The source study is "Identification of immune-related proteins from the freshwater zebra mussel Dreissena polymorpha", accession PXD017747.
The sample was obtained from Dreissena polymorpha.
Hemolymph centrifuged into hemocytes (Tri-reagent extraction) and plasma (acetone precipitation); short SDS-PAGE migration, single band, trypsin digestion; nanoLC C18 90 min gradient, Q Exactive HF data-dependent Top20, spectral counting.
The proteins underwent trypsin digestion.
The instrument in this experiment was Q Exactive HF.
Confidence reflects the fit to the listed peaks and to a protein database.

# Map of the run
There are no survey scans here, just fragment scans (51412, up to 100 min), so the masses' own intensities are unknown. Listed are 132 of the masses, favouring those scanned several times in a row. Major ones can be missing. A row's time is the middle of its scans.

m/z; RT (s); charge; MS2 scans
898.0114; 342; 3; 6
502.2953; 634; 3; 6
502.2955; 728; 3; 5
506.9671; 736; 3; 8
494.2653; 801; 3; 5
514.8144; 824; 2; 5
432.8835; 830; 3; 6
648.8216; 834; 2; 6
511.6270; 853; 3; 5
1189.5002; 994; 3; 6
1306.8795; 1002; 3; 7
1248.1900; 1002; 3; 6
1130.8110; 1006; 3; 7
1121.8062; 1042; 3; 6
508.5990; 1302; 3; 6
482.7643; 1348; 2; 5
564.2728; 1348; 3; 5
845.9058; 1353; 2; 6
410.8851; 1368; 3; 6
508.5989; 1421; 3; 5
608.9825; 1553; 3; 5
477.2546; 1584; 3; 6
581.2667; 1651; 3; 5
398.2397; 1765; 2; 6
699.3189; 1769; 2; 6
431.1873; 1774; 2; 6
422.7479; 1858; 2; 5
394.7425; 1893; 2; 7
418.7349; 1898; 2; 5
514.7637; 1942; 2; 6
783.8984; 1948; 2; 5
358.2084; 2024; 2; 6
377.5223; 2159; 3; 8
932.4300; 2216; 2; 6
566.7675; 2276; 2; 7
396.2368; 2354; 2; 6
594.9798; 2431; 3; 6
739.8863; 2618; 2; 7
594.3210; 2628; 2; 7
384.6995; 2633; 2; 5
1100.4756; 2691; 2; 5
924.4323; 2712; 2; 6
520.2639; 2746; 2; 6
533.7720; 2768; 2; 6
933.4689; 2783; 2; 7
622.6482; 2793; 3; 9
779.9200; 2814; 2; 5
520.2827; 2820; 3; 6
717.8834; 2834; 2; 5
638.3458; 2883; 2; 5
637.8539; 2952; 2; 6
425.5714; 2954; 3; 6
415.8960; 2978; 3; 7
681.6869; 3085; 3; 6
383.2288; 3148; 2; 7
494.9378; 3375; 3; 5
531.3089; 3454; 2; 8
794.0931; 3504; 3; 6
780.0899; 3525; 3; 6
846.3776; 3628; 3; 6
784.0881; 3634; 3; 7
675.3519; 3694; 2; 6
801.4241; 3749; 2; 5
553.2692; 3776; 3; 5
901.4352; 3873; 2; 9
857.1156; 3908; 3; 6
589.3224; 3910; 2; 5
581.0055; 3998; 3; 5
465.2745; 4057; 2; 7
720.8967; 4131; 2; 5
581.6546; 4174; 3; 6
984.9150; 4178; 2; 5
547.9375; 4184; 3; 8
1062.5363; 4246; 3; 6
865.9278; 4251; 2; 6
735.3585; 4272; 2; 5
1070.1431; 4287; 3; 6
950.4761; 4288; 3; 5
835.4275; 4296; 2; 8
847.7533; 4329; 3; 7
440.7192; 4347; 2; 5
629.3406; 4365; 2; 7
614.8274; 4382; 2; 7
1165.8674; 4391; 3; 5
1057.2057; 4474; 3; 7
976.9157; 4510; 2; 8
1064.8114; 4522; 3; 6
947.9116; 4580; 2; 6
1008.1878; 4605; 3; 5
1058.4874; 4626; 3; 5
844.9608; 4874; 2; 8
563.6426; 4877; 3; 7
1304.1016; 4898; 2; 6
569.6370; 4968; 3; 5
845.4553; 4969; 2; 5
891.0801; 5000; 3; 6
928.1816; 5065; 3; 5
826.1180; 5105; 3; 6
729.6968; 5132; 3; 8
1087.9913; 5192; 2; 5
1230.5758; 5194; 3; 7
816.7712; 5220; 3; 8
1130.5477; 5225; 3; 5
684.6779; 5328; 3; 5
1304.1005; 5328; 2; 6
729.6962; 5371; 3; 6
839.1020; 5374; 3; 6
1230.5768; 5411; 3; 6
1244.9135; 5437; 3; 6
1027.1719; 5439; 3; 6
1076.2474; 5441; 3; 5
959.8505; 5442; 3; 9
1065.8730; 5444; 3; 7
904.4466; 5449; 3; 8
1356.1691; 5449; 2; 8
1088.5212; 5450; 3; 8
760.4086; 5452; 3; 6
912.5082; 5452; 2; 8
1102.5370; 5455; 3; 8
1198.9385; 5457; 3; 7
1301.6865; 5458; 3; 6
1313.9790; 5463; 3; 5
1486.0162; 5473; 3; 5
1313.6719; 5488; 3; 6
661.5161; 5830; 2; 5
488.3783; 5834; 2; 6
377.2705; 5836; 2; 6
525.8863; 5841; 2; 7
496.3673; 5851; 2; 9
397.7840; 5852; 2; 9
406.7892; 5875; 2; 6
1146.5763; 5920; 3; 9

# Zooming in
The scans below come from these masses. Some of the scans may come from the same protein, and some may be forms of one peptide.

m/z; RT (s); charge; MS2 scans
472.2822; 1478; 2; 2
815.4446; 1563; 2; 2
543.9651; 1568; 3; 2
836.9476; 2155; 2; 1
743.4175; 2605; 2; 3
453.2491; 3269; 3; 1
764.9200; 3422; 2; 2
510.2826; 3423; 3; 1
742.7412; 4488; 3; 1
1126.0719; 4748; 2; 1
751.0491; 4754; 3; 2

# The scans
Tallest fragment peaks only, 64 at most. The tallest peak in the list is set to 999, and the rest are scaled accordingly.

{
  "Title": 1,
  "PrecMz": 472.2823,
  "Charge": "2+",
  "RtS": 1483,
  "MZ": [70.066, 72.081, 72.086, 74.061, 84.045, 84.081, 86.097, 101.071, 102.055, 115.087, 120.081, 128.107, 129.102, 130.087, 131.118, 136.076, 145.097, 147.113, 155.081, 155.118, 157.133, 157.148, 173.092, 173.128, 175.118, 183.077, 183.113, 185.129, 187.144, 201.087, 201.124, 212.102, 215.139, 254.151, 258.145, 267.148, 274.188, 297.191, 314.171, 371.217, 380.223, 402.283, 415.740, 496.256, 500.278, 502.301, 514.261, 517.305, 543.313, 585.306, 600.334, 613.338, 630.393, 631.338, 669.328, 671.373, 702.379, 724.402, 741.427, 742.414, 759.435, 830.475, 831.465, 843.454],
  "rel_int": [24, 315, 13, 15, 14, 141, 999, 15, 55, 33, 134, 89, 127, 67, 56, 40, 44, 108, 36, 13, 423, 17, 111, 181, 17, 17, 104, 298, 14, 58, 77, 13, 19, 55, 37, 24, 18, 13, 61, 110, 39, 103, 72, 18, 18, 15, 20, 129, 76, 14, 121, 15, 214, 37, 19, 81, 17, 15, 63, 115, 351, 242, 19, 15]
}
Proposed sequence: LAEIDRVK [0.98]
From: Myosin motor domain-containing protein (DPMN_026642, A0A9D4RDQ0)
Fragment ions: 86.097 imm(L/I); 157.133 a2+; 759.435 y6+; 72.081 imm(V); 185.129 b2+; 830.475 y7+; 630.393 y5+; 84.081 imm(K-NH3); 517.305 y4+; 129.102 y1-H2O+; 742.414 y6-NH3+; 173.092 int. AE-CO; 371.217 y6-H2O++; 147.113 y1+; 402.283 y3+; 415.740 y7++; 130.087 y1-NH3+; 741.427 y6-H2O+; 314.171 b3+; 201.087 int. AE; 102.055 imm(E); 380.223 y6++; 514.261 int. EIDR; 500.278 y4-NH3+; 183.077 int. AE-H2O; 84.045 imm(E-H2O)
Another precursor seems to contribute: VTAAGPGLEK (2+, m/z 471.77): 201.124 b2+; 543.313 y5+; 600.334 y6+; 671.373 y7+; 843.454 y9+

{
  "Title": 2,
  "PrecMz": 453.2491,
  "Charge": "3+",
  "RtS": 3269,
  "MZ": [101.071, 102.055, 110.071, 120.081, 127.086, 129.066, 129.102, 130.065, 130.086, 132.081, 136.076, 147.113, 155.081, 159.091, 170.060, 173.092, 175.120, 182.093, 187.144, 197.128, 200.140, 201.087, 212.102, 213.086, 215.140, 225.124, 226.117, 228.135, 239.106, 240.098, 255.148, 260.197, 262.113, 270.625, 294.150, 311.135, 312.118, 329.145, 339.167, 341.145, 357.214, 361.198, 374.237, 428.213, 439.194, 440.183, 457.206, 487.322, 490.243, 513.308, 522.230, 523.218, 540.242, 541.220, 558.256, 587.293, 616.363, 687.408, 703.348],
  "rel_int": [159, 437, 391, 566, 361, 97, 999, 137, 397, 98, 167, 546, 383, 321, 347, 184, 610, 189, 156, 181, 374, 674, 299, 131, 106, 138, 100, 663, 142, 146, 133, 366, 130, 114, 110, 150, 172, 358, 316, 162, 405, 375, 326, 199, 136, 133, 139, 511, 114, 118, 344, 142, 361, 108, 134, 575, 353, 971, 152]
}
Proposed sequence: QAEQTLAELNIK [0.99]
From: Myosin motor domain-containing protein (DPMN_026642, A0A9D4RDQ0)
Fragment ions: 129.102 y1-H2O+; 687.408 y6+; 147.113 y1+; 487.322 y4+; 102.055 imm(E); 357.214 y3-NH3+; 130.086 y1-NH3+; 260.197 y2+; 540.242 b5-H2O+; 329.145 b3+; 616.363 y5+; 374.237 y3+; 428.213 int. AELN; 182.093 b2-H2O+; 312.118 b3-NH3+; 101.071 a1+; 311.135 b3-H2O+; 457.206 b4+; 439.194 b4-H2O+; 558.256 b5+; 440.183 b4-NH3+; 541.220 b5-NH3+

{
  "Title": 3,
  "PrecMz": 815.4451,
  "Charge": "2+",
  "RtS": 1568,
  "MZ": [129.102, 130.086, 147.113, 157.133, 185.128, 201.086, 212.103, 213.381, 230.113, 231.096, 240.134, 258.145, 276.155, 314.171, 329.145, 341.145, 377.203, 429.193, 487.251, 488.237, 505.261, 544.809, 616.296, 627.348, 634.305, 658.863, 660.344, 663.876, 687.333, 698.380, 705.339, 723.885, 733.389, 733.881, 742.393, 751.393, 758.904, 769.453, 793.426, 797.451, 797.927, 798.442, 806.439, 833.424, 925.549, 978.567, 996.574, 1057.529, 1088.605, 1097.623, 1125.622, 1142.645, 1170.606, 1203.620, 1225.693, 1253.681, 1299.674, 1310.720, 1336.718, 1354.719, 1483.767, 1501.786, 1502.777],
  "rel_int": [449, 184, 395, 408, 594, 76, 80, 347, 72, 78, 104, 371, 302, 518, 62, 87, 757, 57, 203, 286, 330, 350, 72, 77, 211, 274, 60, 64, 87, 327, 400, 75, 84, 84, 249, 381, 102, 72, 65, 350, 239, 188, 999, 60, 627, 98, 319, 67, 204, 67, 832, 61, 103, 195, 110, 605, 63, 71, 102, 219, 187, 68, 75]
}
Against scan 1, the neutral mass is about 686.33 Da heavier. Shared peaks include scan 1's b2+, b3+ and y1+. Moved by the same mass, divided by the ion's charge: scan 1's y3+ to 1088.605 (y9+ here), y4+ to 1203.620 (y10+ here), y7++ to 758.904 (y13++ here).
Proposed sequence: LAEIDRVKAEQTEK [0.99]
From: Myosin motor domain-containing protein (DPMN_026642, A0A9D4RDQ0)
Fragment ions: 806.439 p-H2O++; 1125.622 b10+; 377.203 y3+; 925.549 b8+; 1253.681 b11+; 185.128 b2+; 314.171 b3+; 129.102 y1-H2O+; 157.133 a2+; 705.339 y6+; 147.113 y1+; 258.145 y2-H2O+; 544.809 y9++; 797.451 b7+; 505.261 y4+; 698.380 b6+; 996.574 b9+; 276.155 y2+; 488.237 y4-NH3+; 658.863 y11++; 742.393 b13++; 1354.719 b12+; 634.305 y5+; 1088.605 y9+; 487.251 y4-H2O+; 1203.620 y10+; 1483.767 b13+; 130.086 y1-NH3+; 1225.693 a11+; 758.904 y13++; 1336.718 b12-H2O+; 978.567 b9-H2O+; 687.333 y6-H2O+; 733.389 b13-H2O++; 733.881 b13-NH3++; 212.103 int. QT-H2O; 231.096 int. TE; 627.348 b11++; 201.086 int. AE; 230.113 int. QT; 616.296 y5-H2O+; 769.453 a7+; 1097.623 a10+; 1299.674 y11-NH3+; 329.145 int. AEQ; 833.424 y7+

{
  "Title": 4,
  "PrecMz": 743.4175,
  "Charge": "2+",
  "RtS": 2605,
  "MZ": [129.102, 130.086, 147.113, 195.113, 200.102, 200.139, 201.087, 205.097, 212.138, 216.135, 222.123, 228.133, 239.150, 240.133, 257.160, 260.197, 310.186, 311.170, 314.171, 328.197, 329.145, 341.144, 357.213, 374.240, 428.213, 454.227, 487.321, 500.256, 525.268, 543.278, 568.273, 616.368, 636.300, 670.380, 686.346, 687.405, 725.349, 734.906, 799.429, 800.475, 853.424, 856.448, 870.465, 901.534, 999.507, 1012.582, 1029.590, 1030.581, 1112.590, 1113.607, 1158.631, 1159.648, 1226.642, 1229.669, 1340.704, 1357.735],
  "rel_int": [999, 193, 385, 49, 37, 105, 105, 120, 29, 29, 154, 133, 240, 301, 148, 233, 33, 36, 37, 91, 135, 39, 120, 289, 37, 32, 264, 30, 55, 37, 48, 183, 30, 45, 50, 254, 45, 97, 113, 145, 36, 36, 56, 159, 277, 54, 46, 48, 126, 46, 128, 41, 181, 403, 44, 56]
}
Relative to scan 2, the neutral mass is about 128.09 Da heavier. The peaks in common include that scan's y1+, y2+, y3+, y4+, y5+ and y6+. Moved by the same mass: scan 2's b5+ to 686.346 (b6+ here).
Proposed sequence: KQAEQTLAELNIK [0.99]
From: Myosin motor domain-containing protein (DPMN_026642, A0A9D4RDQ0)
Fragment ions: 129.102 y1-H2O+; 1229.669 y11+; 147.113 y1+; 240.133 b2-NH3+; 374.240 y3+; 999.507 b9+; 487.321 y4+; 687.405 y6+; 239.150 b2-H2O+; 260.197 y2+; 130.086 y1-NH3+; 616.368 y5+; 1226.642 b11+; 901.534 y8+; 257.160 b2+; 329.145 int. QAE; 228.133 int. LN; 1158.631 y10+; 1112.590 b10+; 357.213 y3-NH3+; 799.429 b7+; 200.139 int. LN-CO; 201.087 int. AE; 734.906 p-NH3++; 328.197 b3+; 870.465 b8+; 1357.735 y12+; 686.346 b6+; 568.273 b5-NH3+; 1029.590 y9+; 670.380 y6-NH3+; 1340.704 y12-NH3+; 428.213 int. AELN; 200.102 int. QA; 314.171 int. LAE; 311.170 b3-NH3+; 310.186 b3-H2O+; 500.256 b9++

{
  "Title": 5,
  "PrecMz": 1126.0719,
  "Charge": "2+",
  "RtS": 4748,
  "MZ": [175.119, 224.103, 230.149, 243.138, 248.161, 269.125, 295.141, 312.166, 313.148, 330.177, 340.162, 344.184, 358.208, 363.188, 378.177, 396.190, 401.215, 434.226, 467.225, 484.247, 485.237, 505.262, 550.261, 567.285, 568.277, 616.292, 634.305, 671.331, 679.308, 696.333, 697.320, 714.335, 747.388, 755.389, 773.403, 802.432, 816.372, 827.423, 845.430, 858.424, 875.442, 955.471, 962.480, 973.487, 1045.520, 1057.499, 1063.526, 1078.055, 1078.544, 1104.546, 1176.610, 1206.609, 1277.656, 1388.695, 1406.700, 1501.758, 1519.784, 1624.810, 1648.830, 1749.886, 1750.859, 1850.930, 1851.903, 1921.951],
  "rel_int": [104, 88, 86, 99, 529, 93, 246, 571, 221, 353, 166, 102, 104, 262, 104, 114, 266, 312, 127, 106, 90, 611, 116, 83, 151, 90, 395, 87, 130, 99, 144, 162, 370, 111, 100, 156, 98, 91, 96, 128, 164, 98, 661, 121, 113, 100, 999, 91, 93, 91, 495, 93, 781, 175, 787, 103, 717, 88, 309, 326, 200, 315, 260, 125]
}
Proposed sequence: ASK(+43.01)ATTELETLTSQLEAADTK [0.90]
From: Myosin motor domain-containing protein (DPMN_026642, A0A9D4RDQ0)
Fragment ions: 1063.526 y10+; 1406.700 y13+; 1277.656 y12+; 1519.784 y14+; 962.480 y9+; 505.262 y5+; 312.166 b3-H2O+; 248.161 y2+; 1176.610 y11+; 634.305 y6+; 747.388 y7+; 330.177 b3+; 1749.886 y16+; 1850.930 y17+; 434.226 y4+; 1648.830 y15+; 401.215 b4+; 363.188 y3+; 313.148 b3-NH3+; 1388.695 y13-H2O+; 875.442 y8+; 714.335 b7-H2O+; 858.424 y8-NH3+; 1921.951 y18+; 1045.520 y10-H2O+; 484.247 b5-H2O+; 344.184 int. TEL; 845.430 b8+; 827.423 b8-H2O+; 485.237 b5-NH3+; 616.292 y6-H2O+; 230.149 y2-H2O+

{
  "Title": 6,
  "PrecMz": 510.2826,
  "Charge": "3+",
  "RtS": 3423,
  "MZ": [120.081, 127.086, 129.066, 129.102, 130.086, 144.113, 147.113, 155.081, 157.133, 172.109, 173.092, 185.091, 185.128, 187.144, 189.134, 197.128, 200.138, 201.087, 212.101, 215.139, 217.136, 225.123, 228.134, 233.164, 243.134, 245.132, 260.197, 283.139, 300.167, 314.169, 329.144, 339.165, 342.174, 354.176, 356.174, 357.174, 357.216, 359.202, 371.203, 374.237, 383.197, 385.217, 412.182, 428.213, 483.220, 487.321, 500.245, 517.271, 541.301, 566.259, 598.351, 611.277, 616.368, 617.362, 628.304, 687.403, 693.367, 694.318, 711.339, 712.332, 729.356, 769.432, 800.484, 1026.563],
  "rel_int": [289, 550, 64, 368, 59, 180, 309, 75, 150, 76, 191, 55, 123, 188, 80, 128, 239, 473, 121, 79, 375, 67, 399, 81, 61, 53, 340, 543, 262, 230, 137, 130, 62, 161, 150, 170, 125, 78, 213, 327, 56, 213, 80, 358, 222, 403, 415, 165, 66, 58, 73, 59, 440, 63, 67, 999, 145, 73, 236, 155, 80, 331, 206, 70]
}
Compared with scan 4, this peptide measures about 43.01 Da heavier. The peaks in common include that scan's y1+, y2+, y3+, y4+, y5+ and y6+. Shifted by that mass: scan 4's b2+ to 300.167, b3+ to 371.203, b6+ to 729.356.
Proposed sequence: (+43.01)-KQAEQTLAELNIK [0.80] / K(+43.01)QAEQTLAELNIK [0.10]
These differ only in where the modification sits.
From: Myosin motor domain-containing protein (DPMN_026642, A0A9D4RDQ0)
Fragment ions, taking the likeliest candidate: 687.403 y6+; 283.139 b2-NH3+; 201.087 int. AE; 616.368 y5+; 500.245 b4+; 487.321 y4+; 228.134 int. LN; 129.102 y1-H2O+; 428.213 int. AELN; 260.197 y2+; 374.237 y3+; 147.113 y1+; 300.167 b2+; 200.138 int. LN-CO; 711.339 b6-H2O+; 314.169 int. LAE; 483.220 b4-NH3+; 371.203 b3+; 800.484 y7+; 173.092 int. AE-CO; 187.144 int. TL-CO; 144.113 a1+; 357.174 int. ELN; 354.176 b3-NH3+; 712.332 b6-NH3+; 157.133 int. LA-CO; 356.174 b6-H2O++; 329.144 int. QAE; 339.165 int. ELN-H2O; 197.128 int. TL-H2O; 357.216 y3-NH3+; 185.128 int. LA; 729.356 b6+; 215.139 int. TL; 172.109 b1+; 598.351 y5-H2O+; 225.123 int. EL-H2O; 628.304 b5+; 243.134 int. EL; 130.086 y1-NH3+; 611.277 b5-NH3+

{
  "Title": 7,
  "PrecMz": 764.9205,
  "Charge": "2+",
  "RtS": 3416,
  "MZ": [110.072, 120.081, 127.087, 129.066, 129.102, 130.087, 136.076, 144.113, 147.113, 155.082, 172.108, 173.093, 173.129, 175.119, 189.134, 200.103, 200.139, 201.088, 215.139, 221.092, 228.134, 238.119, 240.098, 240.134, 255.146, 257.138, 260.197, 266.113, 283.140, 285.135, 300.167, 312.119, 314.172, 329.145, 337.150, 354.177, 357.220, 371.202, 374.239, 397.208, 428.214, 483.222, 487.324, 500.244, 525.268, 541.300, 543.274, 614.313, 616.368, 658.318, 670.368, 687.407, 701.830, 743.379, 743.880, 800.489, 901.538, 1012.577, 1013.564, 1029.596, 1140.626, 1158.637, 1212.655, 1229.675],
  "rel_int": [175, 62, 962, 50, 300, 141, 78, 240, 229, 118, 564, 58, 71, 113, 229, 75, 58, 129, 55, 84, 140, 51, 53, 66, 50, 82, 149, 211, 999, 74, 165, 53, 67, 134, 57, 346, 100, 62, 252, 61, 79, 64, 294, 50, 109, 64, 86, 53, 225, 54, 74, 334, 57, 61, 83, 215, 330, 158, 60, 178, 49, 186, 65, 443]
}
Compared with scan 4, the neutral mass is about 43.01 Da heavier. Shared peaks include scan 4's y3+, y4+, y5+, y6+, y8+, y9+, y10+ and y11+. Moved by the same mass: that scan's b2+ to 300.167, b3+ to 371.202.
Proposed sequence: K(+43.01)QAEQTLAELNIK [0.70] / (+43.01)-KQAEQTLAELNIK [0.20]
These differ only in where the modification sits.
From: Myosin motor domain-containing protein (DPMN_026642, A0A9D4RDQ0)
Fragment ions, taking the likeliest candidate: 283.140 b2-NH3+; 172.108 int. QA-CO; 1229.675 y11+; 354.177 b3-NH3+; 687.407 y6+; 901.538 y8+; 129.102 y1-H2O+; 487.324 y4+; 374.239 y3+; 144.113 a1+; 147.113 y1+; 616.368 y5+; 800.489 y7+; 1158.637 y10+; 1029.596 y9+; 300.167 b2+; 1012.577 y9-NH3+; 260.197 y2+; 130.087 y1-NH3+; 228.134 int. LN; 329.145 int. QAE; 201.088 int. AE; 428.214 int. AELN; 200.103 int. QA; 314.172 int. LAE; 1212.655 y11-NH3+; 483.222 b4-NH3+; 371.202 b3+; 200.139 int. LN-CO; 173.093 int. AE-CO; 215.139 int. TL; 500.244 b4+; 1140.626 y10-H2O+

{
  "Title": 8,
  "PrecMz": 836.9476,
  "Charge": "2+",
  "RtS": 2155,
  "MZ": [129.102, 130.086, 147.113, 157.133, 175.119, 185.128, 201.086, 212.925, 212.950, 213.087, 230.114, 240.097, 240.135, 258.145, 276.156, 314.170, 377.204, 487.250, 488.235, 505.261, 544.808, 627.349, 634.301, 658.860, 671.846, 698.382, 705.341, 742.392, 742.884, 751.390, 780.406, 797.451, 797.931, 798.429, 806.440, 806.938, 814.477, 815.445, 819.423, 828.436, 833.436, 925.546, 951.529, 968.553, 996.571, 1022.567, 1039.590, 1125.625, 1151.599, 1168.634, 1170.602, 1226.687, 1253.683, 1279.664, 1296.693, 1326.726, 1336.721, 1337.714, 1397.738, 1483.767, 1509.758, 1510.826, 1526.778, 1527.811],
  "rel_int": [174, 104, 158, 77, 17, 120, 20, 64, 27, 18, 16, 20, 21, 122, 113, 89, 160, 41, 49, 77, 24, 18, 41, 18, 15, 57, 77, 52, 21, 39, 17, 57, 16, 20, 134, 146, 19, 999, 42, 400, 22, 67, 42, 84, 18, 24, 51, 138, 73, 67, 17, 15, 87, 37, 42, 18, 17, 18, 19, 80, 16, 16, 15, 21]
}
Compared with scan 3, the neutral mass is about 43.00 Da heavier. Shared peaks include scan 3's b6+, b7+, y1+, y2+, y3+, y4+, y5+ and y6+. Shifted by that mass: that scan's b8+ to 968.553, b9+ to 1039.590, b10+ to 1168.634, b11+ to 1296.693, b12+ to 1397.738.
Proposed sequence: LAEIDRVK(+43.01)AEQTEK [0.90]
From: Myosin motor domain-containing protein (DPMN_026642, A0A9D4RDQ0)
Fragment ions: 828.436 p-NH3++; 129.102 y1-H2O+; 377.204 y3+; 147.113 y1+; 258.145 y2-H2O+; 185.128 b2+; 276.156 y2+; 130.086 y1-NH3+; 314.170 b3+; 968.553 b8+; 705.341 y6+; 505.261 y4+; 157.133 a2+; 1151.599 b10-NH3+; 1168.634 b10+; 797.451 b7+; 698.382 b6+; 1039.590 b9+; 488.235 y4-NH3+; 1296.693 b11+; 951.529 b8-NH3+; 487.250 y4-H2O+; 634.301 y5+; 1279.664 b11-NH3+; 1022.567 b9-NH3+; 201.086 int. AE; 1397.738 b12+; 780.406 y13++; 230.114 int. QT; 1509.758 b13-NH3+; 671.846 y11-NH3++; 1526.778 b13+

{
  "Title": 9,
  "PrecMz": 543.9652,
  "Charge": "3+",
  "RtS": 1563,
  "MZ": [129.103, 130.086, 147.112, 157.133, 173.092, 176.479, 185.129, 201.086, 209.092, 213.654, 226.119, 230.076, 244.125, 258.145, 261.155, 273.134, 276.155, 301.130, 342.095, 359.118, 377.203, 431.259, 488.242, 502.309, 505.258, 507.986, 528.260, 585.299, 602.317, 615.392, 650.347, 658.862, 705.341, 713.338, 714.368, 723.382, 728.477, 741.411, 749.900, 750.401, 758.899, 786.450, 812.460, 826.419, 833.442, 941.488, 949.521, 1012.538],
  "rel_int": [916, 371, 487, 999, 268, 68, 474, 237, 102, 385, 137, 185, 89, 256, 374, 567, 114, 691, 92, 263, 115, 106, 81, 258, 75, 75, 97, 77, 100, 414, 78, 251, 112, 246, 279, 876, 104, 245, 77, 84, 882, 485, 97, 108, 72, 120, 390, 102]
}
The same neutral mass as scan 3, in a different charge state and at about the same time. Recurring here: that scan's y1+, y2+, y3+, y4+, y6+, y7+, y11++ and y13++.
Proposed sequence: LAEIDRVKAEQTEK [0.99]
From: Myosin motor domain-containing protein (DPMN_026642, A0A9D4RDQ0)
Fragment ions: 157.133 a2+; 129.103 y1-H2O+; 758.899 y13++; 723.382 y12++; 147.112 y1+; 185.129 b2+; 130.086 y1-NH3+; 173.092 int. AE-CO; 258.145 y2-H2O+; 658.862 y11++; 201.086 int. AE; 377.203 y3+; 276.155 y2+; 705.341 y6+; 602.317 y10++; 244.125 y4-H2O++; 750.401 y13-H2O++ isotope; 650.347 y11-NH3++; 749.900 y13-H2O++; 505.258 y4+; 833.442 y7+

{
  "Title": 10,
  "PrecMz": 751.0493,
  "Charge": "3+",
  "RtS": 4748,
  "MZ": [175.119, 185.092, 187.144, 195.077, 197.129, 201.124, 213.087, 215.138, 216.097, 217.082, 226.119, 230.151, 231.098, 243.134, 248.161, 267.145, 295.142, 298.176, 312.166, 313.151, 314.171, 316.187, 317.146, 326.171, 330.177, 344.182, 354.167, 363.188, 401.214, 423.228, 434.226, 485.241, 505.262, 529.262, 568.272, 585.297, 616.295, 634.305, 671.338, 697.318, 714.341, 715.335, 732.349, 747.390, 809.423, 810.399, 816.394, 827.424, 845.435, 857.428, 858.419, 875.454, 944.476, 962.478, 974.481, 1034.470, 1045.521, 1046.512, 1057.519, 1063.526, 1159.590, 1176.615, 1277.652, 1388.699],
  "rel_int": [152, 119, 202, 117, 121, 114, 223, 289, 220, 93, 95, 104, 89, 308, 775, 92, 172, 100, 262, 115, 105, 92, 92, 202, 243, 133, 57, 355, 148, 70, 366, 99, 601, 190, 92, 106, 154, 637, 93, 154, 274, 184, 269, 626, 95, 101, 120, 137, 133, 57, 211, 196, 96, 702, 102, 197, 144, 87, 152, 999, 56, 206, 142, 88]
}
Same neutral mass as scan 5, in a different charge state and at about the same time. Shared peaks include scan 5's y5+, y6+, y7+, y8+, y9+, y10+, y11+ and y12+.
Proposed sequence: ASK(+43.01)ATTELETLTSQLEAADTK [0.90]
From: Myosin motor domain-containing protein (DPMN_026642, A0A9D4RDQ0)
Fragment ions: 1063.526 y10+; 248.161 y2+; 962.478 y9+; 634.305 y6+; 747.390 y7+; 505.262 y5+; 434.226 y4+; 363.188 y3+; 243.134 int. EL; 215.138 int. TL; 714.341 b7-H2O+; 732.349 b7+; 312.166 b3-H2O+; 330.177 b3+; 213.087 int. TE-H2O; 216.097 int. SQ; 858.419 y8-NH3+; 1176.615 y11+; 187.144 int. TL-CO; 326.171 int. TEL-H2O; 875.454 y8+; 529.262 b10-H2O++; 616.295 y6-H2O+; 1057.519 b10-H2O+; 401.214 b4+; 1045.521 y10-H2O+; 1277.652 y12+; 827.424 b8-H2O+; 344.182 int. TEL; 845.435 b8+; 197.129 int. TL-H2O; 313.151 b3-NH3+; 585.297 b6-H2O+; 314.171 int. LEA; 230.151 y2-H2O+; 974.481 b9+; 298.176 int. TLT-H2O; 485.241 b5-NH3+; 944.476 y9-H2O+; 809.423 b15++; 217.082 int. DT; 317.146 int. TSQ; 316.187 int. TLT; 231.098 int. TE; 1388.699 y13-H2O+; 1046.512 y10-NH3+; 857.428 y8-H2O+; 1159.590 y11-NH3+

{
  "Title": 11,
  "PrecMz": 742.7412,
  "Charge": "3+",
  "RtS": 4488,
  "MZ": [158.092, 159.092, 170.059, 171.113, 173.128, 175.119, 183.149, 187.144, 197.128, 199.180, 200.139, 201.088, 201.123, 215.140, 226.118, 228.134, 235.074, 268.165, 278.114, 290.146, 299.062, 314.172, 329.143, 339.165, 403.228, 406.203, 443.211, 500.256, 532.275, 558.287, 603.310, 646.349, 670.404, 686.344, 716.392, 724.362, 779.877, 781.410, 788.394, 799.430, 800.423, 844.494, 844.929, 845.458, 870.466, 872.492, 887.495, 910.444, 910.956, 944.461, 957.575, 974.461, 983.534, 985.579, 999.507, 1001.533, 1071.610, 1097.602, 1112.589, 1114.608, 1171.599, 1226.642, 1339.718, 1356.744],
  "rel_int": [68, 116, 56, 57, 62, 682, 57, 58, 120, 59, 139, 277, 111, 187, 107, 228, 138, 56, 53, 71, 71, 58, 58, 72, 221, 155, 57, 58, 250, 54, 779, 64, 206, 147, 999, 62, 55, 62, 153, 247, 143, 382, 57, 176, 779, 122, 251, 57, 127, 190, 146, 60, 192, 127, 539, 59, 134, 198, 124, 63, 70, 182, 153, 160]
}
Relative to scan 4, this peptide measures about 740.38 Da heavier. Shared peaks include that scan's b6+, b7+, b8+, b9+, b9++, b10+ and b11+. Shifted by that mass: scan 4's y1+ to 887.495 (y7+ here), y3+ to 1114.608 (y9+ here), y5+ to 1356.744 (y11+ here).
Proposed sequence: KQAEQTLAELNIK(+43.01)LAEIDR [0.90]
From: Myosin motor domain-containing protein (DPMN_026642, A0A9D4RDQ0)
Fragment ions: 716.392 y6+; 870.466 b8+; 603.310 y5+; 175.119 y1+; 999.507 b9+; 201.088 int. AE; 887.495 y7+; 532.275 y4+; 799.430 b7+; 228.134 int. LN; 403.228 y3+; 1097.602 y9-NH3+; 215.140 int. TL; 1226.642 b11+; 1356.744 y11+; 1339.718 b12+; 686.344 b6+; 200.139 int. LN-CO; 1112.589 b10+; 197.128 int. TL-H2O; 290.146 y2+; 158.092 y1-NH3+; 1114.608 y9+; 781.410 b7-H2O+; 500.256 b9++; 314.172 int. LAE; 329.143 int. QAE; 187.144 int. TL-CO

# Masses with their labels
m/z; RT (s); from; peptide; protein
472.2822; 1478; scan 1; LAEIDRVK; Myosin motor domain-containing protein (A0A9D4RDQ0)
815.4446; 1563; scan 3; LAEIDRVKAEQTEK; Myosin motor domain-containing protein (A0A9D4RDQ0)
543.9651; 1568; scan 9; LAEIDRVKAEQTEK; Myosin motor domain-containing protein (A0A9D4RDQ0)
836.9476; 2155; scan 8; LAEIDRVK(+43.01)AEQTEK; Myosin motor domain-containing protein (A0A9D4RDQ0)
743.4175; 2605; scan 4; KQAEQTLAELNIK; Myosin motor domain-containing protein (A0A9D4RDQ0)
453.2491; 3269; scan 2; QAEQTLAELNIK; Myosin motor domain-containing protein (A0A9D4RDQ0)
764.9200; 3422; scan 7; K(+43.01)QAEQTLAELNIK (site uncertain); Myosin motor domain-containing protein (A0A9D4RDQ0)
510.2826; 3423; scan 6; (+43.01)-KQAEQTLAELNIK (site uncertain); Myosin motor domain-containing protein (A0A9D4RDQ0)
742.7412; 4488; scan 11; KQAEQTLAELNIK(+43.01)LAEIDR; Myosin motor domain-containing protein (A0A9D4RDQ0)
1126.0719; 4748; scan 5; ASK(+43.01)ATTELETLTSQLEAADTK; Myosin motor domain-containing protein (A0A9D4RDQ0)
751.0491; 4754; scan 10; ASK(+43.01)ATTELETLTSQLEAADTK; Myosin motor domain-containing protein (A0A9D4RDQ0)

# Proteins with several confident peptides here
- Scans 1, 2, 3, 4, 5, 6, 7, 8, 9, 10 and 11: 6 peptides of Myosin motor domain-containing protein (DPMN_026642, A0A9D4RDQ0). These scans cover residues 1148-1195 of its 1856 residues.